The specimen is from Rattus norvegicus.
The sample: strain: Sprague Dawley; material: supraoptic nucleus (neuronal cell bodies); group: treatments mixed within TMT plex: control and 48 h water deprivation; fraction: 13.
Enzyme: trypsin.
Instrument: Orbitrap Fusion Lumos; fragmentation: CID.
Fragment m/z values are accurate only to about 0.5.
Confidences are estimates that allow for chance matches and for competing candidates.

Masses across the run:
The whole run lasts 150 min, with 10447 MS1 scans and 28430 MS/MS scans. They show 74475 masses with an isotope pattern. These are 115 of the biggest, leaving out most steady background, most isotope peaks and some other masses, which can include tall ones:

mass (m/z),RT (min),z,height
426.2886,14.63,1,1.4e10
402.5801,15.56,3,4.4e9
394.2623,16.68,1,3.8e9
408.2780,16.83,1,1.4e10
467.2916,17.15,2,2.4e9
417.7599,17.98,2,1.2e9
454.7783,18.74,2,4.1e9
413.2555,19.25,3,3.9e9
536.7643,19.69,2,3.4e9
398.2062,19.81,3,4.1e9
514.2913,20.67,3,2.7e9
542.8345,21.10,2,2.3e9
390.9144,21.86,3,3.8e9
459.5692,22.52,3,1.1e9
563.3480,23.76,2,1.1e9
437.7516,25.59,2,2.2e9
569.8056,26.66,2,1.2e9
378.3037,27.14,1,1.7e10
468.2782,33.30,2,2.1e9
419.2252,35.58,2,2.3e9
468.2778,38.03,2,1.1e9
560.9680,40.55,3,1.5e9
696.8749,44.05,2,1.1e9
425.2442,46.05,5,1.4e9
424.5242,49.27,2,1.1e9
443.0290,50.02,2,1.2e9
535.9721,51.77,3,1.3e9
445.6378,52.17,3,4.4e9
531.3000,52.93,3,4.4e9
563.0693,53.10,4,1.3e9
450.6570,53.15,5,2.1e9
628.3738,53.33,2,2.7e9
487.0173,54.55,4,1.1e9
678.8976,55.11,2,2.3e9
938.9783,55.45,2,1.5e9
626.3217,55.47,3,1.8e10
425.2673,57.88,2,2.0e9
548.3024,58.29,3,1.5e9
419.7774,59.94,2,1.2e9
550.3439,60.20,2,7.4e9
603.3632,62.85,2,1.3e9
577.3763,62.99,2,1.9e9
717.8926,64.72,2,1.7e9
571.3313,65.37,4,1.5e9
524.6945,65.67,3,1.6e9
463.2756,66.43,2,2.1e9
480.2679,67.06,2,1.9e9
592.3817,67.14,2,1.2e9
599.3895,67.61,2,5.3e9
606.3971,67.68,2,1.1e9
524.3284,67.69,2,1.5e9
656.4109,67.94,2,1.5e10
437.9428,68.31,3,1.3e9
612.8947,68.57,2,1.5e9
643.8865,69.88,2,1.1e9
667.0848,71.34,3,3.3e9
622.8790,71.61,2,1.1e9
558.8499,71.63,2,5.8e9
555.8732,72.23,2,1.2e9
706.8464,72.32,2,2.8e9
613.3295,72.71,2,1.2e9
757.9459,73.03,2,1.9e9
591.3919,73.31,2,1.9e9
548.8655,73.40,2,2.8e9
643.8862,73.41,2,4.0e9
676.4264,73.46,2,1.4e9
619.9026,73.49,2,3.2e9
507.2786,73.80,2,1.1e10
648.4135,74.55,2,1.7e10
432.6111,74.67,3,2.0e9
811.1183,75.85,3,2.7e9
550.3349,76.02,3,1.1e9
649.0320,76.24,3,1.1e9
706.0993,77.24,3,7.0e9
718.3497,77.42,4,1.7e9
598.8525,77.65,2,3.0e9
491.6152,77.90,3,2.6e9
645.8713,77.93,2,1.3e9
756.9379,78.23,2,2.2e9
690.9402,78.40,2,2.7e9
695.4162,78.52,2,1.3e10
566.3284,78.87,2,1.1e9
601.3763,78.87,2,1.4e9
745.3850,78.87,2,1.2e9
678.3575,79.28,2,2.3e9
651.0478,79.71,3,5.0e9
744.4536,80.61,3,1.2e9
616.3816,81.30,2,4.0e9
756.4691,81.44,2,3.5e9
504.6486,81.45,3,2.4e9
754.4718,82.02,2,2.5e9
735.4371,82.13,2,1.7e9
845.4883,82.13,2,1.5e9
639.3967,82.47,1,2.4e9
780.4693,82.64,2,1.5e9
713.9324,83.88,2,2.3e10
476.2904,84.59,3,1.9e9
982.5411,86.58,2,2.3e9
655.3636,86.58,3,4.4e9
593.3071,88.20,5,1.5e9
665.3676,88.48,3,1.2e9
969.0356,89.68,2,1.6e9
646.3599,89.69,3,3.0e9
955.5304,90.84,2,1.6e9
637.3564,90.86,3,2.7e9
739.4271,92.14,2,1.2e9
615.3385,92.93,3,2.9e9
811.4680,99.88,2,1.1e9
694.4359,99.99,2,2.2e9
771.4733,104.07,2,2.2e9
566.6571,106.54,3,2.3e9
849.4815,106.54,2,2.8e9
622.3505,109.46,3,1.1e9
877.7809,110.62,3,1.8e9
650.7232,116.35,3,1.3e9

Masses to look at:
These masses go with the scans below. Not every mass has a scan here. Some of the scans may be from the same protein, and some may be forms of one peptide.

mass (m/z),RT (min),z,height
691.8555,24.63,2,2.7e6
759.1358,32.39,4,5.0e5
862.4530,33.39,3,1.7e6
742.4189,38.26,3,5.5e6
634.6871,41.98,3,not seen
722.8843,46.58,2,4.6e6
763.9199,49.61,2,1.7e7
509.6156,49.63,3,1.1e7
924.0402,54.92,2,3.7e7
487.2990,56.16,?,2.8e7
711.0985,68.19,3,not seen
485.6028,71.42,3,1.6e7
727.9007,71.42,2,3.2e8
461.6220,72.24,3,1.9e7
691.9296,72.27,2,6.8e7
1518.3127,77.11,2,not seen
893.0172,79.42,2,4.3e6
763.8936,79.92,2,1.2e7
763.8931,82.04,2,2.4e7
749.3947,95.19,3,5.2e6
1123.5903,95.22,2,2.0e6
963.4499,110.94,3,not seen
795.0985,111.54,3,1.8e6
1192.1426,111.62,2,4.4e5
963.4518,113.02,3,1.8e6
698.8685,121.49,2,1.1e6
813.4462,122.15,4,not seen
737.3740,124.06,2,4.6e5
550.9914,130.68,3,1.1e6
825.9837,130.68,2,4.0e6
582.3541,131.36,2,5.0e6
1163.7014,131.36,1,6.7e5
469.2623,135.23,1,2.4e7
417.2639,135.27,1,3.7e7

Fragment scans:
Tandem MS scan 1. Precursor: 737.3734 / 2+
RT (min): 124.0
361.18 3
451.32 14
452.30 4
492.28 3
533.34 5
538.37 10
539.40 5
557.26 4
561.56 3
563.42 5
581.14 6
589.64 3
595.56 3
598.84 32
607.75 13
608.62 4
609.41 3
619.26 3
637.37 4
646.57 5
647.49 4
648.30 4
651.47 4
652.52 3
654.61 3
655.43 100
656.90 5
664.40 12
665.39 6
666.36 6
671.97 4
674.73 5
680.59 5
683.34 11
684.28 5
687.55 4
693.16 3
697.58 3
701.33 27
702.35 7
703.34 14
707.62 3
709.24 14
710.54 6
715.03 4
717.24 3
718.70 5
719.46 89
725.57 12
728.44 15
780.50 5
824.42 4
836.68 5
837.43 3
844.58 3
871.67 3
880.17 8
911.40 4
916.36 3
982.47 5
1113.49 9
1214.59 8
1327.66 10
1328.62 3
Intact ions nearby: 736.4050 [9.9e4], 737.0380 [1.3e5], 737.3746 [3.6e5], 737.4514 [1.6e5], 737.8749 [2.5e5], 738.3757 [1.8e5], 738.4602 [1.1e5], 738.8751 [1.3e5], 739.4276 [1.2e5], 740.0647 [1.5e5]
Assigned peaks: 361.18 = y3+ +TLQ, 492.28 = y4+ +M, 563.42 = y5+ +A, 824.42 = b4+, 911.40 = b5+ +S, 982.47 = b6+ +A, 1113.49 = b7+ +M, 1214.59 = b8+ +T, 1327.66 = b9+ +L, 703.34 = y7-H2O+, 725.57 = a3+, 728.44 = precursor-H2O++, 1328.62 = b9+ iso1
Matches:
1. (tmtpro)-FWDASAMTLQ (prob. 90%)

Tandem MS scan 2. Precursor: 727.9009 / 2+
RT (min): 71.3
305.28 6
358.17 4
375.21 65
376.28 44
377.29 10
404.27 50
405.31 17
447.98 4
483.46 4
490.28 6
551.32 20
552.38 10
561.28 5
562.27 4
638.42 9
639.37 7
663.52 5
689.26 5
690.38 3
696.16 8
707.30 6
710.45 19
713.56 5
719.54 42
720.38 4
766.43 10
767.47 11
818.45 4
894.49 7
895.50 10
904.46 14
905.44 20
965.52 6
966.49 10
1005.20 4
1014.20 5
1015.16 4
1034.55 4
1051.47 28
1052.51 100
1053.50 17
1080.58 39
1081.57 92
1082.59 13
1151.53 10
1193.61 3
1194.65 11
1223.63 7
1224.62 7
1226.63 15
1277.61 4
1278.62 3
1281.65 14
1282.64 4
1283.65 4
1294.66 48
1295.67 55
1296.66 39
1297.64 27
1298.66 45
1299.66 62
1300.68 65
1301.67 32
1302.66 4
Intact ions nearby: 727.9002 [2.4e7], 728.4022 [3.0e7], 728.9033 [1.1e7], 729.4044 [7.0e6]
Assigned peaks: 375.21 = y3+ +LSR, 490.28 = y4+ +D, 561.28 = y5+ +A, 689.26 = y6+ +Q, 904.46 = y8+ +SQ, 1051.47 = y9+ +F, 404.27 = b1+ +(tmtpro)-V, 551.32 = b2+ +F, 638.42 = b3+ +S, 766.43 = b4+ +Q, 894.49 = b5+ +Q, 965.52 = b6+ +A, 1080.58 = b7+ +D, 1193.61 = b8+ +L, 358.17 = y3-NH3+, 1034.55 = y9-NH3+, 405.31 = b1+ iso1, 552.38 = b2+ iso1
Matches:
1. (tmtpro)-VFSQQADLSR (prob. 99%)

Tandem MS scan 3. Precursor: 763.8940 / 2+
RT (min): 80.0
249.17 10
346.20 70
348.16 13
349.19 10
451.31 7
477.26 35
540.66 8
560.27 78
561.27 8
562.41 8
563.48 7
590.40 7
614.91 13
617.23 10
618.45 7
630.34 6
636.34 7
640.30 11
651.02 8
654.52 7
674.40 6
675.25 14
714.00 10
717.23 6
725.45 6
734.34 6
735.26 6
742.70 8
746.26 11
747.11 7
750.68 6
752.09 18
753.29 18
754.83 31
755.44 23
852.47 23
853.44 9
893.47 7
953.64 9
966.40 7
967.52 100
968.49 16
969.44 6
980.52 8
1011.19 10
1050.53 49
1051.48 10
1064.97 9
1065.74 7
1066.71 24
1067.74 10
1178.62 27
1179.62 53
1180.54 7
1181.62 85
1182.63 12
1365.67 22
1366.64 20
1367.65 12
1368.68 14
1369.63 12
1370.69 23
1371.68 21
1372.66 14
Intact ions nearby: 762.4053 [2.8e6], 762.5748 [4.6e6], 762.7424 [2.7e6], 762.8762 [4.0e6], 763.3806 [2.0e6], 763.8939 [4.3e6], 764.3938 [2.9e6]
Assigned peaks: 346.20 = y3+ +GNR, 560.27 = y5+ +VD, 675.25 = y6+ +D, 1050.53 = y9+ +YLV, 477.26 = b2+ +(tmtpro)-GN(deam), 640.30 = b3+ +Y, 753.29 = b4+ +L, 852.47 = b5+ +V, 967.52 = b6+ +D, 1066.71 = b7+ +V, 1181.62 = b8+ +D, 735.26 = b4-H2O+, 725.45 = a4+, 754.83 = precursor-H2O++, 561.27 = y5+ iso1, 853.44 = b5+ iso1, 968.49 = b6+ iso1, 1051.48 = y9+ iso1, 1067.74 = b7+ iso1, 1182.63 = b8+ iso1
Matches:
1. (tmtpro)-GN(deam)YLVDVDGNR (prob. 98%)

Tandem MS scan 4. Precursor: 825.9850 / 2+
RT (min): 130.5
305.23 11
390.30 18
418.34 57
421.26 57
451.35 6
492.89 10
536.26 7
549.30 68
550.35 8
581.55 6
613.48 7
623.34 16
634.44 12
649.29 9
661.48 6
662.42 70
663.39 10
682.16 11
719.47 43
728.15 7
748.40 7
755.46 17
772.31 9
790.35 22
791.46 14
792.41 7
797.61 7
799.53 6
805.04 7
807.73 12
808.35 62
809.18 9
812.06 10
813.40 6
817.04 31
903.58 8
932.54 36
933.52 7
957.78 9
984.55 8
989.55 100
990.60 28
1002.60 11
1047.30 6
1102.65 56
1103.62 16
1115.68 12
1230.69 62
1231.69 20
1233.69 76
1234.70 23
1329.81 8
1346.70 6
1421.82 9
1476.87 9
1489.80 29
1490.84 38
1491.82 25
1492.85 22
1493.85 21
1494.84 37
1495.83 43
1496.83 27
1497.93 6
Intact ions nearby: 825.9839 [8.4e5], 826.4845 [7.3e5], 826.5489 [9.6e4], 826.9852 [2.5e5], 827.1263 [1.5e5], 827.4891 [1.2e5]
Assigned peaks: 421.26 = y3+ +VFR, 536.26 = y4+ +D, 649.29 = y5+ +L, 748.40 = y6+ +V, 932.54 = y8+ +PS, 989.55 = y9+ +G, 1102.65 = y10+ +L, 1233.69 = y11+ +M, 418.34 = b1+ +(tmtpro)-L, 549.30 = b2+ +M, 662.42 = b3+ +L, 719.47 = b4+ +G, 903.58 = b6+ +PS, 1002.60 = b7+ +V, 1115.68 = b8+ +L, 1230.69 = b9+ +D, 1329.81 = b10+ +V, 1476.87 = b11+ +F, 305.23 = y2-NH3+, 799.53 = b5-NH3+, 984.55 = b7-H2O+, 390.30 = a1+, 634.44 = a3+, 817.04 = precursor-H2O++, 550.35 = b2+ iso1, 663.39 = b3+ iso1, 933.52 = y8+ iso1, 990.60 = y9+ iso1, 1103.62 = y10+ iso1, 1231.69 = b9+ iso1, 1234.70 = y11+ iso1
Matches:
1. (tmtpro)-LMLGPSVLDVFR (prob. 99%)

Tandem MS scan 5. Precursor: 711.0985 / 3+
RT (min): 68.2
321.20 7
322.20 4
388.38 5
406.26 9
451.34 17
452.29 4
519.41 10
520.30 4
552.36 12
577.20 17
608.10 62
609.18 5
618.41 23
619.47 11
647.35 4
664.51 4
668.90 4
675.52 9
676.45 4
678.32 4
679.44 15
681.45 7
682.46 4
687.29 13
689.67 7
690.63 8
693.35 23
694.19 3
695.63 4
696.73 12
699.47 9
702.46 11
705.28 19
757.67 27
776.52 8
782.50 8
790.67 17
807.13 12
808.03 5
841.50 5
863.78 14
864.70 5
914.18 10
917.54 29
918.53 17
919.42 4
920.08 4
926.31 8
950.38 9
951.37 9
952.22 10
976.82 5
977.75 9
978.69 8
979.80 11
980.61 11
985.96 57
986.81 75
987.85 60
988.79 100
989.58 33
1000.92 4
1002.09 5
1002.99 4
Assigned peaks: 451.34 = y1+ +K(tmtpro), 552.36 = y2+ +T, 681.45 = y3+ +E, 782.50 = y4+ +T, 608.10 = y5++ +K(tmtpro), 757.67 = y8++ +SPN(deam), 807.13 = y9++ +V, 863.78 = y10++ +L, 406.26 = b1+ +(tmtpro)-T, 519.41 = b2+ +L, 618.41 = b3+ +V, 917.54 = b6+ +SPN(deam), 675.52 = b7++ +K(tmtpro), 790.67 = b9++ +TE, 452.29 = y1+ iso1, 520.30 = b2+ iso1, 619.47 = b3+ iso1, 682.46 = y3+ iso1, 918.53 = b6+ iso1
Matches:
1. (tmtpro)-TLVSPN(deam)K(tmtpro)TETK(tmtpro) (prob. 99%)

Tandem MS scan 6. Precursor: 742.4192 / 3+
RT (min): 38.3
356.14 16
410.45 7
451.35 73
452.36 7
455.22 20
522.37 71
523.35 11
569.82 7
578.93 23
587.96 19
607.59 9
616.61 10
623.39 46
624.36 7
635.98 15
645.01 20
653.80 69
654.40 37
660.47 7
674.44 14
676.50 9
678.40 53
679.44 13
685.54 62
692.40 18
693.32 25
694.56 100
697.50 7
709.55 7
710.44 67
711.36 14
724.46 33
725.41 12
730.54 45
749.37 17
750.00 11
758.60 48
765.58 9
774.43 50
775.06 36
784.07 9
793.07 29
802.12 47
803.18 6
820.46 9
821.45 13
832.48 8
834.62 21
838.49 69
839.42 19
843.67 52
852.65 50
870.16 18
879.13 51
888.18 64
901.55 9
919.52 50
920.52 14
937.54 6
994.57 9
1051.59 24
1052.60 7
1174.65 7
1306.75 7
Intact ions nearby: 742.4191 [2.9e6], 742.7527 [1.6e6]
Assigned peaks: 451.35 = y1+ +K(tmtpro), 522.37 = y2+ +A, 623.39 = y3+ +T, 710.44 = y4+ +S, 838.49 = y5+ +Q, 937.54 = y6+ +V, 994.57 = y7+ +G, 1051.59 = y8+ +G, 1306.75 = y11+ +PSA, 653.80 = y11++, 697.50 = y12++ +S, 774.43 = y14++ +PG, 678.40 = b4+, 832.48 = b6+ +PG, 919.52 = b7+ +S, 1174.65 = b10+ +PSA, 587.96 = b10++, 616.61 = b11++ +G, 694.56 = b13++ +GV, 758.60 = b14++ +Q, 802.12 = b15++ +S, 852.65 = b16++ +T, 888.18 = b17++ +A, 692.40 = y4-H2O+, 693.32 = y4-NH3+, 820.46 = y5-H2O+, 821.45 = y5-NH3+, 765.58 = y14-H2O++, 660.47 = b4-H2O+, 901.55 = b7-H2O+, 578.93 = b10-H2O++, 635.98 = b12-H2O++, 685.54 = b13-H2O++, 749.37 = b14-H2O++, 793.07 = b15-H2O++, 843.67 = b16-H2O++, 879.13 = b17-H2O++, 645.01 = b12++ or y11-H2O++, 452.36 = y1+ iso1, 523.35 = y2+ iso1, 624.36 = y3+ iso1, 679.44 = b4+ iso1, 711.36 = y4+ iso1, 839.42 = y5+ iso1, 1052.60 = y8+ iso1
Matches:
1. K(tmtpro)TGSPGSPSAGGVQSTAK(tmtpro) (prob. 85%)
2. (tmtpro)-KTGSPGSPSAGGVQSTAK(tmtpro) (prob. 10%)

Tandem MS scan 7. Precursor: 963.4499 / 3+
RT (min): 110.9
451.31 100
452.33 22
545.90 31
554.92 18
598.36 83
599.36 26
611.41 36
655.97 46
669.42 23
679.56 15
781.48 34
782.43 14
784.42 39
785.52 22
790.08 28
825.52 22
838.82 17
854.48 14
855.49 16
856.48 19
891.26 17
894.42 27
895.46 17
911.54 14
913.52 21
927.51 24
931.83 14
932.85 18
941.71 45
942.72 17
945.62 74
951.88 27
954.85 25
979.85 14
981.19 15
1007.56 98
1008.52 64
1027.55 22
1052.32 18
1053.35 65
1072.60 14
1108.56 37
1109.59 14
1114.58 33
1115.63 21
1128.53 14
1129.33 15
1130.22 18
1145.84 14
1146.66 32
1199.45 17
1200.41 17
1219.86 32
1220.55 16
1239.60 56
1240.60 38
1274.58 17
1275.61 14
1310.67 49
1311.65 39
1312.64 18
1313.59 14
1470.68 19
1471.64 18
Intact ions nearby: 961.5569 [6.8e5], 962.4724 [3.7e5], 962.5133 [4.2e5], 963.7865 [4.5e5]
Assigned peaks: 451.31 = y1+ +K(tmtpro), 598.36 = y2+ +F, 669.42 = y3+ +A, 784.42 = y4+ +N(deam), 913.52 = y5+ +E, 1027.55 = y6+ +N, 1114.58 = y7+ +S, 1274.58 = y8+ +C(cam), 790.08 = y11++ +C(cam)GS, 825.52 = y12++ +A, 891.26 = y13++ +M, 941.71 = y14++ +T, 894.42 = b5+, 1007.56 = b6+ +I, 1108.56 = b7+ +T, 1239.60 = b8+ +M, 1310.67 = b9+ +A, 1470.68 = b10+ +C(cam), 1053.35 = b16++, 1145.84 = b18++ +N(deam)A, 1219.86 = b19++ +F, 452.33 = y1+ iso1, 599.36 = y2+ iso1, 785.52 = y4+ iso1, 1008.52 = b6+ iso1, 1109.59 = b7+ iso1, 1115.63 = y7+ iso1, 1240.60 = b8+ iso1, 1275.61 = y8+ iso1, 1311.65 = b9+ iso1, 1471.64 = b10+ iso1
Matches:
1. (tmtpro)-GMC(cam)QLITMAC(cam)GSC(cam)SNEN(deam)AFK(tmtpro) (prob. 95%)

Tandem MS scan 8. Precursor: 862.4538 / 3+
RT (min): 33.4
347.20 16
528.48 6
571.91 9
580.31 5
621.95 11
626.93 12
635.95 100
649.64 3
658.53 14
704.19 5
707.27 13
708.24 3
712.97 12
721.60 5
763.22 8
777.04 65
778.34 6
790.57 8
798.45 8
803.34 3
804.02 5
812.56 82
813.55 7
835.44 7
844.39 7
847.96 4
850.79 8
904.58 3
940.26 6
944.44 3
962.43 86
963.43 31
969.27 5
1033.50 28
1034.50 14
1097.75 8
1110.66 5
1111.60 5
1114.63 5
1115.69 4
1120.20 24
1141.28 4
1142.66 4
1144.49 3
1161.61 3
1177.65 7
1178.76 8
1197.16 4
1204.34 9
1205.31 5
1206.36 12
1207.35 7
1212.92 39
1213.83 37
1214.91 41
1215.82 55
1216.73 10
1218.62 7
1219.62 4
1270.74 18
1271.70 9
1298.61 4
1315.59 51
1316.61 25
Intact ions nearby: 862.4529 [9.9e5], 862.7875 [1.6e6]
Assigned peaks: 347.20 = y3+ +TAR, 707.27 = y7+, 778.34 = y8+ +A, 962.43 = y10+ +PS, 1033.50 = y11+ +A, 1218.62 = y13+ +GQ, 1315.59 = y14+ +P, 658.53 = y14++, 1097.75 = y20++, 528.48 = b5++, 1142.66 = b6+ +S, 571.91 = b6++, 1270.74 = b7+ +Q, 635.95 = b7++, 712.97 = b9++ +PG, 777.04 = b10++ +Q, 812.56 = b11++ +A, 904.58 = b13++ +PS, 1120.20 = b18++, 1206.36 = b20++ +TA, 944.44 = y10-H2O+, 1144.49 = y12-NH3+, 1298.61 = y14-NH3+, 1197.16 = b20-H2O++, 1114.63 = a6+, 708.24 = y7+ iso1, 963.43 = y10+ iso1, 1034.50 = y11+ iso1, 1219.62 = y13+ iso1, 1271.70 = b7+ iso1, 1316.61 = y14+ iso1
Matches:
1. (tmtpro)-SSK(tmtpro)GSSQPGQAPSAGTSDTAR (prob. 99%)

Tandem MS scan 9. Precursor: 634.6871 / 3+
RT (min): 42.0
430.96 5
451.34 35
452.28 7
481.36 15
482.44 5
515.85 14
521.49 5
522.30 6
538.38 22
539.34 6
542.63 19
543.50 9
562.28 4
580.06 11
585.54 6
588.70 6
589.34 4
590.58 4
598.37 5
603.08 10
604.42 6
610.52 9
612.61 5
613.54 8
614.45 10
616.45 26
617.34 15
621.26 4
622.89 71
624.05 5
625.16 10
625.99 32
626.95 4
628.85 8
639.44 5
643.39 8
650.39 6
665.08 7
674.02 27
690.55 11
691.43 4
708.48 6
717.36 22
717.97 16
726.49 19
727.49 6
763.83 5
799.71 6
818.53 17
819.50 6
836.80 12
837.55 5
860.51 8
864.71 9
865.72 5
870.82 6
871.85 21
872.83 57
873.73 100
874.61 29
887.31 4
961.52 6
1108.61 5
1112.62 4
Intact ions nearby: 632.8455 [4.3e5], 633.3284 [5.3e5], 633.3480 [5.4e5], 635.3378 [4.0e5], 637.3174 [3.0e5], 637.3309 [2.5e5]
Assigned peaks: no assignments
Matches: none found

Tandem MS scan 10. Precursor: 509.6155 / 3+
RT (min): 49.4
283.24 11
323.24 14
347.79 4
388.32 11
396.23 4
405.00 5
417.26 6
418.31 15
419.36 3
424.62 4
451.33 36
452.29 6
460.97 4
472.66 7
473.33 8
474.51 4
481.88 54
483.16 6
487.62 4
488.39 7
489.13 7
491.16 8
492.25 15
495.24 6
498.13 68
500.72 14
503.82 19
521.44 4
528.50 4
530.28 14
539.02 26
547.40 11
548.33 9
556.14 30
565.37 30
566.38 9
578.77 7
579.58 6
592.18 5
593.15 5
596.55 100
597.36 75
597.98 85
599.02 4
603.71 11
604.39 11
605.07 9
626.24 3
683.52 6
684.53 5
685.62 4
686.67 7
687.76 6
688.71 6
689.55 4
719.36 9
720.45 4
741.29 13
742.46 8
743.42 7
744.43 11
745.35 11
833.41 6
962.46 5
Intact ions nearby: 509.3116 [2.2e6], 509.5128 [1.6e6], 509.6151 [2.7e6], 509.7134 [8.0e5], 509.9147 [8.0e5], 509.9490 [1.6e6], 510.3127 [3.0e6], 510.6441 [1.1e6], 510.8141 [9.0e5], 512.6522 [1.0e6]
Assigned peaks: 451.33 = y1+ +K(tmtpro), 565.37 = y2+ +N, 283.24 = y2++, 418.31 = b1+ +(tmtpro)-I, 547.40 = b2+ +E, 604.39 = b3+ +G, 719.36 = b4+ +D, 833.41 = b5+ +N, 417.26 = b5++, 962.46 = b6+ +E, 481.88 = b6++, 539.02 = b7++ +N, 503.82 = precursor-H2O+++, 419.36 = b1+ iso1, 452.29 = y1+ iso1, 566.38 = y2+ iso1, 720.45 = b4+ iso1
Matches:
1. (tmtpro)-IEGDNENK(tmtpro) (prob. 99%)

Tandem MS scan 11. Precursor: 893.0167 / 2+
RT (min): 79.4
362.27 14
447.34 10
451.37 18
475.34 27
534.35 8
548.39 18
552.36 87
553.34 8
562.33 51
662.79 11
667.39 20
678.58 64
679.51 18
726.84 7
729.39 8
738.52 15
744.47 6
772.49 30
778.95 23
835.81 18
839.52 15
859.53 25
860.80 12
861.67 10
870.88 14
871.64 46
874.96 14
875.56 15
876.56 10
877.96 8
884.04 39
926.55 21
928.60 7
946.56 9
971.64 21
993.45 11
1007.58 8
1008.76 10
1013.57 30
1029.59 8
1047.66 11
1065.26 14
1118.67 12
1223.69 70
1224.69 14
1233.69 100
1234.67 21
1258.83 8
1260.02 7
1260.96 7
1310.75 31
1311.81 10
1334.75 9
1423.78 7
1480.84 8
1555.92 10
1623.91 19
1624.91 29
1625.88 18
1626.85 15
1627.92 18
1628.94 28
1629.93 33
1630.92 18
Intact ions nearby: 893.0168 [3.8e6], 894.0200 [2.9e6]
Assigned peaks: 451.37 = y1+ +K(tmtpro), 552.36 = y2+ +T, 667.39 = y3+ +D, 738.52 = y4+ +A, 839.52 = y5+ +T, 926.55 = y6+ +S, 1013.57 = y7+ +S, 1223.69 = y9+ +PL, 1310.75 = y10+ +S, 1423.78 = y11+ +L, 362.27 = b1+ +(tmtpro)-G, 475.34 = b2+ +L, 562.33 = b3+ +S, 772.49 = b5+ +PL, 859.53 = b6+ +S, 946.56 = b7+ +S, 1047.66 = b8+ +T, 1118.67 = b9+ +A, 1233.69 = b10+ +D, 1334.75 = b11+ +T, 928.60 = b7-H2O+, 1029.59 = b8-H2O+, 447.34 = a2+, 744.47 = a5+, 534.35 = a3+ or y2-H2O+, 884.04 = precursor-H2O++, 553.34 = y2+ iso1, 1224.69 = y9+ iso1, 1234.67 = b10+ iso1, 1311.81 = y10+ iso1
Matches:
1. (tmtpro)-GLSPLSSTADTK(tmtpro) (prob. 99%)

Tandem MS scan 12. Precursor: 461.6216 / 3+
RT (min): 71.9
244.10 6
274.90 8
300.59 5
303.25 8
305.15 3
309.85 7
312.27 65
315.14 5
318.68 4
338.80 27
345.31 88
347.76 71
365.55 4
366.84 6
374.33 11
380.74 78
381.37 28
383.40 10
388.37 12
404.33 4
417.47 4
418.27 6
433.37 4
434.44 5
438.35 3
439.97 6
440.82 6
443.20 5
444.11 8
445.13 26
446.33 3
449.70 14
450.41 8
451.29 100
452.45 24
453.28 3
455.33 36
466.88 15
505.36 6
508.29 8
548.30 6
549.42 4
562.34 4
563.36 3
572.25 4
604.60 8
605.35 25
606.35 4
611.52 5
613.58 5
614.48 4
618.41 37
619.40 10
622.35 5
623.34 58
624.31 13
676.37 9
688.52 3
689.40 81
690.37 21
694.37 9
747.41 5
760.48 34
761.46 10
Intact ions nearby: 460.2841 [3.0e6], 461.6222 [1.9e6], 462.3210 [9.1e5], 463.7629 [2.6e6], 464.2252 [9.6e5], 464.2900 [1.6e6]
Assigned peaks: 451.29 = y1+ +K(tmtpro), 508.29 = y2+ +G, 623.34 = y3+ +D, 312.27 = y3++, 694.37 = y4+ +A, 347.76 = y4++, 418.27 = b1+ +(tmtpro)-L, 689.40 = b4+ +LTG, 345.31 = b4++, 760.48 = b5+ +A, 380.74 = b5++, 466.88 = b7++ +DG, 605.35 = y3-H2O+, 338.80 = y4-H2O++, 452.45 = y1+ iso1, 624.31 = y3+ iso1, 690.37 = b4+ iso1, 761.46 = b5+ iso1
Matches:
1. (tmtpro)-LLTGADGK(tmtpro) (prob. 98%)

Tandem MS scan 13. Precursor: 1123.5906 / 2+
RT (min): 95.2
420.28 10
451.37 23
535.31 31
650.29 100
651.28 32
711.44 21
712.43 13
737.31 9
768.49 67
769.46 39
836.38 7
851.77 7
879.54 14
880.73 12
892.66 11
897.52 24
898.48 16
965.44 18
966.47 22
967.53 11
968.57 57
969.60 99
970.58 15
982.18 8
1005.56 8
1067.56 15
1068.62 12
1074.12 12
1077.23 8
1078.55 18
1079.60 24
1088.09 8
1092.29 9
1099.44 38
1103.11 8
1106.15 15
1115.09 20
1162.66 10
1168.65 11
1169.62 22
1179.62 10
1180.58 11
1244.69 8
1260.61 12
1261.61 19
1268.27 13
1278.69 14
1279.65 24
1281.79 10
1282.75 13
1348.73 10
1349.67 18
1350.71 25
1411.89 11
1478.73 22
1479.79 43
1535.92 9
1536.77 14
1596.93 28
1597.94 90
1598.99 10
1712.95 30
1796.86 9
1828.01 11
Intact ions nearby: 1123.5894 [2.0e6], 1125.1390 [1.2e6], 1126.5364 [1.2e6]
Assigned peaks: 451.37 = y1+ +K(tmtpro), 711.44 = y3+ +PY, 768.49 = y4+ +G, 897.52 = y5+ +E, 968.57 = y6+ +A, 1067.56 = y7+ +V, 1168.65 = y8+ +T, 1281.79 = y9+ +L, 1596.93 = y12+ +SVE, 420.28 = b1+ +(tmtpro)-D, 535.31 = b2+ +D, 650.29 = b3+ +N(deam), 737.31 = b4+ +S, 836.38 = b5+ +V, 965.44 = b6+ +E, 1078.55 = b7+ +L, 1179.62 = b8+ +T, 1278.69 = b9+ +V, 1349.67 = b10+ +A, 1478.73 = b11+ +E, 879.54 = y5-H2O+, 1162.66 = b8-NH3+, 1260.61 = b9-H2O+, 1261.61 = b9-NH3+, 651.28 = b3+ iso1, 769.46 = y4+ iso1, 898.48 = y5+ iso1, 1068.62 = y7+ iso1
Matches:
1. (tmtpro)-DDN(deam)SVELTVAEGPYK(tmtpro) (prob. 99%)

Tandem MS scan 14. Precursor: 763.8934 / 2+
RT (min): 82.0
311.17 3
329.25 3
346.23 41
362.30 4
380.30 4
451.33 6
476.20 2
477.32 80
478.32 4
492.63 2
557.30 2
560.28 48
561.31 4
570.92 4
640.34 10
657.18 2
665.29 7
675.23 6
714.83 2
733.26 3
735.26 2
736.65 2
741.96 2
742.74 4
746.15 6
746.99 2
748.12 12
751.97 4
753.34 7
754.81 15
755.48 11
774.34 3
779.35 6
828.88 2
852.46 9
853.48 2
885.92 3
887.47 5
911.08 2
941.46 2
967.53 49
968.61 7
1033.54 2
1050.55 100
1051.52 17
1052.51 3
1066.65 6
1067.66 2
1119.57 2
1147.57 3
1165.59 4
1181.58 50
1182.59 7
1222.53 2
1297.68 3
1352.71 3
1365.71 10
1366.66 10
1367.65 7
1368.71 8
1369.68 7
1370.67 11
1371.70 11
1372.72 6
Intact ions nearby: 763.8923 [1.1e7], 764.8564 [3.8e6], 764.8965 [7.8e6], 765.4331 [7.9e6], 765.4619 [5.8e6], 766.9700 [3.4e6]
Same precursor as scan 3, but 2 min later. The peaks in common include that scan's b5+, b6+, b7+, b8+, y3+, y5+, y6+ and y9+.
Assigned peaks: 346.23 = y3+ +GNR, 560.28 = y5+ +VD, 675.23 = y6+ +D, 774.34 = y7+ +V, 887.47 = y8+ +L, 1050.55 = y9+ +Y, 1165.59 = y10+ +N(deam), 362.30 = b1+ +(tmtpro)-G, 477.32 = b2+ +N(deam), 640.34 = b3+ +Y, 753.34 = b4+ +L, 852.46 = b5+ +V, 967.53 = b6+ +D, 1066.65 = b7+ +V, 1181.58 = b8+ +D, 1352.71 = b10+ +GN, 1033.54 = y9-NH3+, 1147.57 = y10-H2O+, 754.81 = precursor-H2O++, 478.32 = b2+ iso1, 561.31 = y5+ iso1, 853.48 = b5+ iso1, 968.61 = b6+ iso1, 1051.52 = y9+ iso1, 1067.66 = b7+ iso1, 1182.59 = b8+ iso1
Matches:
1. (tmtpro)-GN(deam)YLVDVDGNR (prob. 98%)

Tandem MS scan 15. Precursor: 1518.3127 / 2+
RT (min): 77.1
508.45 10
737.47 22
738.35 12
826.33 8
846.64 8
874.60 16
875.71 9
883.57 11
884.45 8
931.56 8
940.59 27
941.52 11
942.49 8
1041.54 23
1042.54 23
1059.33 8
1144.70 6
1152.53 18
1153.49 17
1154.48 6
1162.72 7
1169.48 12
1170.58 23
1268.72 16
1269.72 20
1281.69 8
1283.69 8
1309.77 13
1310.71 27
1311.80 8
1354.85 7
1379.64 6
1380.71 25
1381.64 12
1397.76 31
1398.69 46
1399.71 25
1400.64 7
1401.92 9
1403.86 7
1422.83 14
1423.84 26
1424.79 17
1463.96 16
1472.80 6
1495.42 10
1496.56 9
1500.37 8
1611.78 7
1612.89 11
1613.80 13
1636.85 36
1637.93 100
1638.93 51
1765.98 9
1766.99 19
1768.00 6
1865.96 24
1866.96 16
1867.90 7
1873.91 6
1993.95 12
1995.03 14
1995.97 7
Assigned peaks: 508.45 = y2+ +GK(tmtpro), 826.33 = y5+ +GC(cam)T, 883.57 = y6+ +G, 940.59 = y7+ +G, 1041.54 = y8+ +T, 1169.48 = y9+ +Q, 1268.72 = y10+ +V, 1397.76 = y11+ +E, 1611.78 = y13+ +VD, 737.47 = b1+ +(tmtpro)-K(tmtpro), 874.60 = b2+ +H, 931.56 = b3+ +G, 1162.72 = b5+ +C(cam)A, 1309.77 = b6+ +F, 1422.83 = b7+ +L, 1636.85 = b9+ +VD, 1765.98 = b10+ +E, 1152.53 = y9-NH3+, 1379.64 = y11-H2O+, 1380.71 = y11-NH3+, 1144.70 = b5-H2O+, 846.64 = a2+, 1281.69 = a6+, 738.35 = b1+ iso1, 875.71 = b2+ iso1, 941.52 = y7+ iso1, 1381.64 = y11-NH3+ iso1
Matches:
1. (tmtpro)-K(tmtpro)HGC(cam)AFLVDEVQTGGGC(cam)TGK(tmtpro) at M+2 (prob. 99%)

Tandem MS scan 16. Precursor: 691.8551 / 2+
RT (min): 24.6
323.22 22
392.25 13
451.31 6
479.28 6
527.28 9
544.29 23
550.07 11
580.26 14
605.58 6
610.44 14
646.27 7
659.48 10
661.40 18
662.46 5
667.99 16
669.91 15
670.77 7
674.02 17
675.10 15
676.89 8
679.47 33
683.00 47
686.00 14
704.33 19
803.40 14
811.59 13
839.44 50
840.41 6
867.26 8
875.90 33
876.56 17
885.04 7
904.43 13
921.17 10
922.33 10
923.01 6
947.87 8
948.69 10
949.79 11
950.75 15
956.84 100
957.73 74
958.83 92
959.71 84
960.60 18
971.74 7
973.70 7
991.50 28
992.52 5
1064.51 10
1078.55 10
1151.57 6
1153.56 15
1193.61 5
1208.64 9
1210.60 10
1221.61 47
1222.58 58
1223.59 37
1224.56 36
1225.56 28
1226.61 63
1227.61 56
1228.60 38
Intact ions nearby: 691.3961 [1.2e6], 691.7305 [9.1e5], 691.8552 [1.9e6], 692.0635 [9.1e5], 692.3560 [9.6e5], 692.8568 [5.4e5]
Assigned peaks: 544.29 = y5+, 704.33 = y6+ +C(cam), 803.40 = y7+ +V, 904.43 = y8+ +T, 991.50 = y9+ +S, 392.25 = b1+ +(tmtpro)-S, 479.28 = b2+ +S, 580.26 = b3+ +T, 679.47 = b4+ +V, 839.44 = b5+ +C(cam), 1064.51 = b7+ +PQ, 1208.64 = b9+ +GS, 527.28 = y5-NH3+, 661.40 = b4-H2O+, 451.31 = a2+, 683.00 = precursor-H2O++, 662.46 = b4-H2O+ iso1, 840.41 = b5+ iso1, 992.52 = y9+ iso1
Matches:
1. (tmtpro)-SSTVC(cam)PQGSR (prob. 99%)

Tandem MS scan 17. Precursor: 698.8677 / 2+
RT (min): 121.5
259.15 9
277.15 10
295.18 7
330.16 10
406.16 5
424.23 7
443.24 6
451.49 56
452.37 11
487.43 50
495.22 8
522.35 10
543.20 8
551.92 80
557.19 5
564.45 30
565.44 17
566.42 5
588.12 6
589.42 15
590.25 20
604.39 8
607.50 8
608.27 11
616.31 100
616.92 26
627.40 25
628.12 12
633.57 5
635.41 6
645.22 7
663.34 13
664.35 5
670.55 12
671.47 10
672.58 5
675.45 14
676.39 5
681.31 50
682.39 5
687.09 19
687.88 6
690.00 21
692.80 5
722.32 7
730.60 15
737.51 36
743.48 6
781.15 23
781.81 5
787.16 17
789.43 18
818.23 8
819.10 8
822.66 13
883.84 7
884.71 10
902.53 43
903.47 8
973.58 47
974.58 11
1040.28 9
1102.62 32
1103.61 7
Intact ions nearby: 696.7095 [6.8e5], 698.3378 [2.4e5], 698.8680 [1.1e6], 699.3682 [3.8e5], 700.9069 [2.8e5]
Assigned peaks: 295.18 = y2+ +EF, 424.23 = y3+ +E, 495.22 = y4+ +A, 608.27 = y5+ +L, 722.32 = y6+ +N, 604.39 = b3+ +(tmtpro)-ADI, 675.45 = b4+ +A, 789.43 = b5+ +N, 902.53 = b6+ +L, 973.58 = b7+ +A, 1102.62 = b8+ +E, 277.15 = y2-H2O+, 406.16 = y3-H2O+, 590.25 = y5-H2O+, 690.00 = precursor-H2O++, 676.39 = b4+ iso1, 903.47 = b6+ iso1, 974.58 = b7+ iso1, 1103.61 = b8+ iso1
Matches:
1. (tmtpro)-ADIANLAEEF (prob. 99%)

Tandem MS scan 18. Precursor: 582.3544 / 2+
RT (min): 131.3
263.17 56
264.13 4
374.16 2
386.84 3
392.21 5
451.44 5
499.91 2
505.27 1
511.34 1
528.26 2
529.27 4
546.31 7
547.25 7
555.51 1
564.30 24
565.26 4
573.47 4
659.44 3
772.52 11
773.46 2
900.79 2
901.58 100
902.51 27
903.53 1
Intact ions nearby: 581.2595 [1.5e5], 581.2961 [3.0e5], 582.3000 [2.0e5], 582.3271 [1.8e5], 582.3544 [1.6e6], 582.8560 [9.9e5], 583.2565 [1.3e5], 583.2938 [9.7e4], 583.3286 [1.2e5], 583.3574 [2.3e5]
Assigned peaks: 263.17 = y2+ +PF, 392.21 = y3+ +E, 505.27 = y4+ +L, 546.31 = b2+ +(tmtpro)-LQ, 659.44 = b3+ +L, 772.52 = b4+ +L, 901.58 = b5+ +E, 374.16 = y3-H2O+, 529.27 = b2-NH3+, 573.47 = precursor-H2O++, 773.46 = b4+ iso1, 902.51 = b5+ iso1
Matches:
1. (tmtpro)-LQLLEPF (prob. 98%)

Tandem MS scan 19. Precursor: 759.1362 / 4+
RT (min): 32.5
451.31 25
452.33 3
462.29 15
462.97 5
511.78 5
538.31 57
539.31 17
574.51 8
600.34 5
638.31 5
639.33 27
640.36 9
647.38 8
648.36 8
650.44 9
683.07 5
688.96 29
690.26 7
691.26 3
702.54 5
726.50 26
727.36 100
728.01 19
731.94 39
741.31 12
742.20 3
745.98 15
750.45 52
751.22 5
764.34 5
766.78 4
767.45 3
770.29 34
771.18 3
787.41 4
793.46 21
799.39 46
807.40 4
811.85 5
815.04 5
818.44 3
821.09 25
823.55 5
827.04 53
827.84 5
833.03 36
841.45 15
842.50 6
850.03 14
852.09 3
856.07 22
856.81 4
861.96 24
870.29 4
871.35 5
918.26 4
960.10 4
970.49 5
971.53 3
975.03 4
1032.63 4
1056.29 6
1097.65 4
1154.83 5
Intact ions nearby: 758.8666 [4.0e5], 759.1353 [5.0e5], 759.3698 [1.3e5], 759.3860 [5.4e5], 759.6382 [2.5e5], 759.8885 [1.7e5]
Assigned peaks: 451.31 = y1+ +K(tmtpro), 538.31 = y2+ +S, 639.33 = y3+ +T, 726.50 = y4+ +S, 841.45 = y5+ +D, 970.49 = y6+ +E, 462.29 = b3++ +(tmtpro)-AK(tmtpro)D, 638.31 = b6++ +SHQ, 975.03 = b12++, 650.44 = b12+++, 1032.63 = b13++ +D, 688.96 = b13+++, 731.94 = b14+++ +E, 770.29 = b15+++ +D, 799.39 = b16+++ +S, 833.03 = b17+++ +T, 861.96 = b18+++ +S, 574.51 = b5++ or b10+++, 452.33 = y1+ iso1, 539.31 = y2+ iso1, 640.36 = y3+ iso1, 842.50 = y5+ iso1, 971.53 = y6+ iso1
Matches:
1. (tmtpro)-AK(tmtpro)DSHQQESTNNDEDSTSK(tmtpro) (prob. 99%)

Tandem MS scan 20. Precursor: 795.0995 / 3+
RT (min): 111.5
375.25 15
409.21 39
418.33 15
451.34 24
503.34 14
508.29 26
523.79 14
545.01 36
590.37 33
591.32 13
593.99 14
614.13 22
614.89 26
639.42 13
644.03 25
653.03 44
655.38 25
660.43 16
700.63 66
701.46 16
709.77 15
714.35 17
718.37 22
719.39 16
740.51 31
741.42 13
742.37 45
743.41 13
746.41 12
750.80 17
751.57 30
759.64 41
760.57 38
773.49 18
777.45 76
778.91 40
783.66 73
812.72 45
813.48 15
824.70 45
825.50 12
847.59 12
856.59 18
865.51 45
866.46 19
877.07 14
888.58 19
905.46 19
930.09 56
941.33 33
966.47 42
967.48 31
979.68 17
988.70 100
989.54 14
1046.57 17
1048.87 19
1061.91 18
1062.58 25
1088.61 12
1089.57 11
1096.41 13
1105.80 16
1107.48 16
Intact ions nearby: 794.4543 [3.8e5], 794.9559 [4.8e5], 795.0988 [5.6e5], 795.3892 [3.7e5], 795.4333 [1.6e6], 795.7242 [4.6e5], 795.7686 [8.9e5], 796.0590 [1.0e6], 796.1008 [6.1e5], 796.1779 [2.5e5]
Assigned peaks: 375.25 = y3+ +SLR, 503.34 = y4+ +Q, 590.37 = y5+ +S, 718.37 = y6+ +Q, 865.51 = y7+ +F, 966.47 = y8+ +T, 418.33 = b1+ +(tmtpro)-L, 746.41 = b4+ +SLQ, 1088.61 = b7+ +DQV, 653.03 = b9++ +DT, 709.77 = b10++ +L, 941.33 = b14++, 1048.87 = b16++ +QS, 644.03 = b9-H2O++, 700.63 = b10-H2O++, 824.70 = b12-H2O++, 591.32 = y5+ iso1, 866.46 = y7+ iso1, 967.48 = y8+ iso1
Matches:
1. (tmtpro)-LSLQDQVDTLTFQSQSLR (prob. 99%)

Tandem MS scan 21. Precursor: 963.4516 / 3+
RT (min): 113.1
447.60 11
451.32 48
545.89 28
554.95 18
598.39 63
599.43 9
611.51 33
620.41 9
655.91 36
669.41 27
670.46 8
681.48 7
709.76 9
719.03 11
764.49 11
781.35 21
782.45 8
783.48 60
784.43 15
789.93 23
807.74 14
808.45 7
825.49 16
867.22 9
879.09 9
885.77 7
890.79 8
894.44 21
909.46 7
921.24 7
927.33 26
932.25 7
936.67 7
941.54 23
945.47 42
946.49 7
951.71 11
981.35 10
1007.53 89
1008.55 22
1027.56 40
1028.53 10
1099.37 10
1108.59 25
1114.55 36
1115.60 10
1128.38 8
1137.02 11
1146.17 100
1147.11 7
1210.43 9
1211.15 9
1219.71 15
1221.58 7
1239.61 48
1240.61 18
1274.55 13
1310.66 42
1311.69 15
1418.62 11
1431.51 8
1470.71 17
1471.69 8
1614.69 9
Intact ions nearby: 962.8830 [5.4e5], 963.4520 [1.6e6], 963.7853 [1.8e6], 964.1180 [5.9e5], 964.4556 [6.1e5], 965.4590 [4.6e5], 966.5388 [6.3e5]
The same precursor as scan 7, but 2 min later. A modification may sit on another residue here, which would move the fragments between the two sites. Shared peaks include that scan's y3+, y6+, y7+, y8+, y11++, y12++, y13++ and y14++.
Assigned peaks: 451.32 = y1+ +K(tmtpro), 598.39 = y2+ +F, 669.41 = y3+ +A, 783.48 = y4+ +N, 1027.56 = y6+ +N(deam)E, 1114.55 = y7+ +S, 1274.55 = y8+ +C(cam), 681.48 = y9++ +S, 1418.62 = y10+ +G, 709.76 = y10++, 789.93 = y11++ +C(cam), 825.49 = y12++ +A, 890.79 = y13++ +M, 941.54 = y14++ +T, 781.35 = b4+, 894.44 = b5+ +L, 1007.53 = b6+ +I, 1108.59 = b7+ +T, 554.95 = b7++, 1239.61 = b8+ +M, 620.41 = b8++, 1310.66 = b9+ +A, 655.91 = b9++, 1470.71 = b10+ +C(cam), 764.49 = b11++ +G, 1614.69 = b12+ +S, 807.74 = b12++, 1146.17 = b18++, 1219.71 = b19++ +F, 932.25 = y14-H2O++, 1221.58 = b8-H2O+, 879.09 = b13-H2O++, 1137.02 = b18-H2O++, 599.43 = y2+ iso1, 670.46 = y3+ iso1, 782.45 = b4+ iso1, 784.43 = y4+ iso1, 1008.55 = b6+ iso1, 1028.53 = y6+ iso1, 1115.60 = y7+ iso1, 1240.61 = b8+ iso1, 1311.69 = b9+ iso1, 1471.69 = b10+ iso1
Matches:
1. (tmtpro)-GMC(cam)QLITMAC(cam)GSC(cam)SN(deam)ENAFK(tmtpro) (prob. 65%)
2. (tmtpro)-GMC(cam)QLITMAC(cam)GSC(cam)SNEN(deam)AFK(tmtpro) (prob. 30%)

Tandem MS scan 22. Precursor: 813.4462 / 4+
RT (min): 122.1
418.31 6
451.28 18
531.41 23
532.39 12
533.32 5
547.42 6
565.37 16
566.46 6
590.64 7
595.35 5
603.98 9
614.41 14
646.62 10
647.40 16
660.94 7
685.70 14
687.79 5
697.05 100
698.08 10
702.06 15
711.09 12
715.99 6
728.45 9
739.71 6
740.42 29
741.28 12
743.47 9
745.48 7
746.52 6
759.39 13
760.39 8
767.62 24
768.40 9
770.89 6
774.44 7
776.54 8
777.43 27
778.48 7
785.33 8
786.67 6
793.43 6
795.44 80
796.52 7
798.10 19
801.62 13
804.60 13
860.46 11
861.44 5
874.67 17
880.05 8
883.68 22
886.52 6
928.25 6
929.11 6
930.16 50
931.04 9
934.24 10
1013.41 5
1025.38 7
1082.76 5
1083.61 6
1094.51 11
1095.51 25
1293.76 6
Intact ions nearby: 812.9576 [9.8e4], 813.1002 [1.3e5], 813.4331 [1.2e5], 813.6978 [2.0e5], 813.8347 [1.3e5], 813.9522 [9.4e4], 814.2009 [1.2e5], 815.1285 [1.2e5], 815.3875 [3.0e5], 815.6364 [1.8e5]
Assigned peaks: 451.28 = y1+ +K(tmtpro), 614.41 = y2+ +Y, 860.46 = y4+ +DM, 743.47 = y9++, 930.16 = y12++ +PEF, 774.44 = b4+, 697.05 = b7++ +VSK(tmtpro), 883.68 = b10++ +PEF, 1025.38 = b12++ +PW, 1082.76 = b13++ +D, 728.45 = y3-NH3+, 874.67 = b10-H2O++, 861.44 = y4+ iso1
Matches:
1. (tmtpro)-DLLQVSK(tmtpro)PEFPWDNIDMYK(tmtpro) (prob. 99%)

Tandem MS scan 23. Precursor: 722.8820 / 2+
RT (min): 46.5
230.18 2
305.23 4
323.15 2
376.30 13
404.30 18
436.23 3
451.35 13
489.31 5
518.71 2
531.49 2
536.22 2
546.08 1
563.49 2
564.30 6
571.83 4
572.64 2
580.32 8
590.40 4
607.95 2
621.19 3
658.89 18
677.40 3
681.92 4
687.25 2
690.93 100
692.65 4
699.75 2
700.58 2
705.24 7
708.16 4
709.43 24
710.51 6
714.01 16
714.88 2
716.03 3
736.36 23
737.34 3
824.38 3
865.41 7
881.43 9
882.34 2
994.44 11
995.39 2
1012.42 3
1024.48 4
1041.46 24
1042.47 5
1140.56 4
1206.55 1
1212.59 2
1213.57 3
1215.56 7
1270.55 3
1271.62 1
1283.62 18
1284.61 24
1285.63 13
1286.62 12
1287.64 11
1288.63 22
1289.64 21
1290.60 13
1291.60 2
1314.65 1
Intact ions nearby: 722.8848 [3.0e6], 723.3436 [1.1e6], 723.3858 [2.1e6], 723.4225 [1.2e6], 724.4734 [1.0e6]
Assigned peaks: 451.35 = y1+ +K(tmtpro), 580.32 = y2+ +E, 709.43 = y3+ +E, 824.38 = y4+ +D, 881.43 = y5+ +G, 1041.46 = y6+ +C(cam), 404.30 = b1+ +(tmtpro)-V, 564.30 = b2+ +C(cam), 621.19 = b3+ +G, 736.36 = b4+ +D, 865.41 = b5+ +E, 994.44 = b6+ +E, 1024.48 = y6-NH3+, 376.30 = a1+, 714.01 = precursor-H2O++, 710.51 = y3+ iso1, 737.34 = b4+ iso1, 882.34 = y5+ iso1, 995.39 = b6+ iso1, 1042.47 = y6+ iso1
Matches:
1. (tmtpro)-VC(cam)GDEEK(tmtpro) (prob. 99%)

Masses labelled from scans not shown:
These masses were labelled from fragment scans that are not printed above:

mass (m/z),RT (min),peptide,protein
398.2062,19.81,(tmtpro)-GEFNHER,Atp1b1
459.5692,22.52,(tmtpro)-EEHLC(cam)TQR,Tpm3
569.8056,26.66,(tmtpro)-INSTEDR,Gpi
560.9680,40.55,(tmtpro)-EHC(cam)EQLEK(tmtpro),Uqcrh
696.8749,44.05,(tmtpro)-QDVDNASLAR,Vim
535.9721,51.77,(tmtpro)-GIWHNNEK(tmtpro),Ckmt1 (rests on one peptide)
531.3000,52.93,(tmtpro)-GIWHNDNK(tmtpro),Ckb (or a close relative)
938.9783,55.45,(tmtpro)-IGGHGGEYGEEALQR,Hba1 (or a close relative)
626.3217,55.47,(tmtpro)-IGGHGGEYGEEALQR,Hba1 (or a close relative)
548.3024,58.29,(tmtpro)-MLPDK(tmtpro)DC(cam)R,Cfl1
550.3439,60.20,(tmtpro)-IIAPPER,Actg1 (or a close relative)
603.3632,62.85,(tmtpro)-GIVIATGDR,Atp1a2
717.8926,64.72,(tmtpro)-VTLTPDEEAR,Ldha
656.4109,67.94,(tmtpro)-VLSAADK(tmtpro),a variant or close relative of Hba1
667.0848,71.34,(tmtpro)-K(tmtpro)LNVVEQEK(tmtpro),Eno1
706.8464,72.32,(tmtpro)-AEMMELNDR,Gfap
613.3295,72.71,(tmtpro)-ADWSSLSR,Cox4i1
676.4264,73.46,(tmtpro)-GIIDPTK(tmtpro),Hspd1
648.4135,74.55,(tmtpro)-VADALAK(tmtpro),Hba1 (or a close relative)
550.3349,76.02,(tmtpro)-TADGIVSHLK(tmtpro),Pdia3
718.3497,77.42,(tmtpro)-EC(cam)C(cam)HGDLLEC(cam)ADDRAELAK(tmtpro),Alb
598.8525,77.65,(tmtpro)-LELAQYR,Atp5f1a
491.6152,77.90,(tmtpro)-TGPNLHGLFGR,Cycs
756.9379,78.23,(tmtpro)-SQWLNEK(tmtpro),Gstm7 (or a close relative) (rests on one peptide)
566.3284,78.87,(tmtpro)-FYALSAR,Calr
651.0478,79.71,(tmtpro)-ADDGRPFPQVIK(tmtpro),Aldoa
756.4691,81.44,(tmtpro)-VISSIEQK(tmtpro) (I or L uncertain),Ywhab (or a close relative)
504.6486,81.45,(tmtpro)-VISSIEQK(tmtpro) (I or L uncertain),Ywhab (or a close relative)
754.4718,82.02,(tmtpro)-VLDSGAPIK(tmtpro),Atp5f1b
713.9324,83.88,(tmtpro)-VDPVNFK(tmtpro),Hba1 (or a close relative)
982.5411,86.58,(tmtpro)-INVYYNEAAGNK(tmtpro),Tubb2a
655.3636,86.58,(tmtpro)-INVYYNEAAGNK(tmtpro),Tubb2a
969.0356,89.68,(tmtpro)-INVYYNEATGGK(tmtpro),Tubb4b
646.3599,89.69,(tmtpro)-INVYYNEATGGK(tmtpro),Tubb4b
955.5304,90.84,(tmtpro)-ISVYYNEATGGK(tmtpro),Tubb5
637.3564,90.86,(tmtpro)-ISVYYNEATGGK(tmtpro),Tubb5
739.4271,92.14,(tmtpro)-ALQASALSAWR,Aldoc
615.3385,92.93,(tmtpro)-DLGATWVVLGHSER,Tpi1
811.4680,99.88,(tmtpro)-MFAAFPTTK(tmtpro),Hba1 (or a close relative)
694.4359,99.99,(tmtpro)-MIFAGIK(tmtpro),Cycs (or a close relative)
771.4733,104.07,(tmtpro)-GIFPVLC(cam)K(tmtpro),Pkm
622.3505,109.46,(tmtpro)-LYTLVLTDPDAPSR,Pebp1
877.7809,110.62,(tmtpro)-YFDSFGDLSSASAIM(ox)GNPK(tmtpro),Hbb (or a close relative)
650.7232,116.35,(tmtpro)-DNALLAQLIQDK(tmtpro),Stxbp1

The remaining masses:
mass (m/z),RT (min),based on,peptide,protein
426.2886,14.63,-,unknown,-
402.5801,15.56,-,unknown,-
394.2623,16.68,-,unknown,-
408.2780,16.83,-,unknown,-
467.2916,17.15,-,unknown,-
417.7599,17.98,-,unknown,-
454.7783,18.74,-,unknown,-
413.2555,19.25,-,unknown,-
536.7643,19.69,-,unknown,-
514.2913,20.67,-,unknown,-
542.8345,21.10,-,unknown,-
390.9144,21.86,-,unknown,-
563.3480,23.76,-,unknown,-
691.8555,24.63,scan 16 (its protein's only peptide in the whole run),(tmtpro)-SSTVC(cam)PQGSR,Pik3c2a (rests on one peptide)
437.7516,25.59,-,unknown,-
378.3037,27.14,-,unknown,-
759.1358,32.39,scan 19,(tmtpro)-AK(tmtpro)DSHQQESTNNDEDSTSK(tmtpro),Penk
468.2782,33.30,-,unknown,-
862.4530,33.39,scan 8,(tmtpro)-SSK(tmtpro)GSSQPGQAPSAGTSDTAR,Bcas1
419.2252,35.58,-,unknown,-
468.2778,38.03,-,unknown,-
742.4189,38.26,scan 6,K(tmtpro)TGSPGSPSAGGVQSTAK(tmtpro) (site uncertain),Dync1li2
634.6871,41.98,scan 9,unknown,-
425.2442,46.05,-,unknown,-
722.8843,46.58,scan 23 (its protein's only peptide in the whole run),(tmtpro)-VC(cam)GDEEK(tmtpro),Igf1r (rests on one peptide)
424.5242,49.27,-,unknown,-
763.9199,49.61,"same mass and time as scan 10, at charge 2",(tmtpro)-IEGDNENK(tmtpro),Fxr1
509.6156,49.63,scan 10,(tmtpro)-IEGDNENK(tmtpro),Fxr1
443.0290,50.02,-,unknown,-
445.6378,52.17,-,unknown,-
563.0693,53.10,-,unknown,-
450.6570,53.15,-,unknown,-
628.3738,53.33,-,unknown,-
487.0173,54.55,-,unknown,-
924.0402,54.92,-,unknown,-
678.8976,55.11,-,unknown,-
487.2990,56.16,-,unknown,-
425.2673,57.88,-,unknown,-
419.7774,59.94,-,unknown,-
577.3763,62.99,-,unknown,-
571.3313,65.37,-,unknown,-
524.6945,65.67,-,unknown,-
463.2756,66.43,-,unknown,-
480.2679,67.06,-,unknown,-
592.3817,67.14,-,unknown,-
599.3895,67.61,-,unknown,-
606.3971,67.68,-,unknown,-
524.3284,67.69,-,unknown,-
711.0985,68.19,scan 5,(tmtpro)-TLVSPN(deam)K(tmtpro)TETK(tmtpro),Bcas1
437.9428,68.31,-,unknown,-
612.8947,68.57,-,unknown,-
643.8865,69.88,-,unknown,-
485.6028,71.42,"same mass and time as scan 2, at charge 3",(tmtpro)-VFSQQADLSR,Serpina3l (or a close relative)
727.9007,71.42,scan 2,(tmtpro)-VFSQQADLSR,Serpina3l (or a close relative)
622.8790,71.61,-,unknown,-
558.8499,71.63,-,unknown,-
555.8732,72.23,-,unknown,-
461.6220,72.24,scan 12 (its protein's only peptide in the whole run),(tmtpro)-LLTGADGK(tmtpro),Nuf2 (rests on one peptide)
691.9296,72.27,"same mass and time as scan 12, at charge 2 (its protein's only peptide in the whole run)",(tmtpro)-LLTGADGK(tmtpro),Nuf2 (rests on one peptide)
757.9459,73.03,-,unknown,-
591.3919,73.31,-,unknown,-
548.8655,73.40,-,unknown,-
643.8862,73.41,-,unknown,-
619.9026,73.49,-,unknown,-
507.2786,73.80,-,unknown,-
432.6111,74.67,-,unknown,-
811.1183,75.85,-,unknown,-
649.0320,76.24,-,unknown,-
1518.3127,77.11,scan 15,(tmtpro)-K(tmtpro)HGC(cam)AFLVDEVQTGGGC(cam)TGK(tmtpro) at M+2,Abat
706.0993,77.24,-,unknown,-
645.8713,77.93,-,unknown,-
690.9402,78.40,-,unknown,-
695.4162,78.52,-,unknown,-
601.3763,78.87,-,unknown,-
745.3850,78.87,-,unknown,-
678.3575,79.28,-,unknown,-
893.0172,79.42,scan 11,(tmtpro)-GLSPLSSTADTK(tmtpro),Acin1
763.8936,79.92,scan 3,(tmtpro)-GN(deam)YLVDVDGNR,Abat
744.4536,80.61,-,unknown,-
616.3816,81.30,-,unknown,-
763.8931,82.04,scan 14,(tmtpro)-GN(deam)YLVDVDGNR,Abat
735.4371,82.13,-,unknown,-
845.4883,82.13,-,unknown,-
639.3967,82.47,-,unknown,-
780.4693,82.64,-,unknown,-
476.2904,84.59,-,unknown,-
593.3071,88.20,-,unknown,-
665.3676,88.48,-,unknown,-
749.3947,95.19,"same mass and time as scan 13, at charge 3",(tmtpro)-DDN(deam)SVELTVAEGPYK(tmtpro),Ganab
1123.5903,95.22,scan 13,(tmtpro)-DDN(deam)SVELTVAEGPYK(tmtpro),Ganab
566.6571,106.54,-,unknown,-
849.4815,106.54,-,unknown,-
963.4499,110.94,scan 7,(tmtpro)-GMC(cam)QLITMAC(cam)GSC(cam)SNEN(deam)AFK(tmtpro),Abat
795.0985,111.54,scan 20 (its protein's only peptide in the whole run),(tmtpro)-LSLQDQVDTLTFQSQSLR,Mtus2 (rests on one peptide)
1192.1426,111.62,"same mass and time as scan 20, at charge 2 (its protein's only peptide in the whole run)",(tmtpro)-LSLQDQVDTLTFQSQSLR,Mtus2 (rests on one peptide)
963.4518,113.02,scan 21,(tmtpro)-GMC(cam)QLITMAC(cam)GSC(cam)SN(deam)ENAFK(tmtpro) (site uncertain),Abat
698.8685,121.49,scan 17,(tmtpro)-ADIANLAEEF,Aco2
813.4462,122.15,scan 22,(tmtpro)-DLLQVSK(tmtpro)PEFPWDNIDMYK(tmtpro),Penk
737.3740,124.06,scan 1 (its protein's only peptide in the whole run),(tmtpro)-FWDASAMTLQ,Stxbp5l (rests on one peptide)
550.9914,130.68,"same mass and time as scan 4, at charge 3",(tmtpro)-LMLGPSVLDVFR,Ganab
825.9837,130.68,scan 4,(tmtpro)-LMLGPSVLDVFR,Ganab
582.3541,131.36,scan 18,(tmtpro)-LQLLEPF,Aco2
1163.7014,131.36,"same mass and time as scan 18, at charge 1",(tmtpro)-LQLLEPF,Aco2
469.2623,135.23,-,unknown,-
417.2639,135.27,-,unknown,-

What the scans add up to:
- Scans 3, 7, 14, 15 and 21: 3 peptides of 4-aminobutyrate aminotransferase, mitochondrial (Abat, P50554). These scans cover residues 82-92, 154-173 and 318-337 of its 500 residues.
- Scans 4 and 13: 2 peptides of Glucosidase II alpha subunit (Ganab, D3ZAN3). These scans cover residues 134-148 and 388-399 of its 966 residues.
- Scans 5 and 8: 2 peptides of Breast carcinoma-amplified sequence 1 homolog (Bcas1, Q3ZB98). These scans cover residues 293-303 and 339-359 of its 589 residues.
- Scans 17 and 18: 2 peptides of Aconitate hydratase, mitochondrial (Aco2, Q9ER34). These scans cover residues 313-322 and 565-571 of its 780 residues.
- Scans 19 and 22: 2 peptides of Proenkephalin-A (Penk, P04094). These scans cover residues 67-85 and 168-186 of its 269 residues.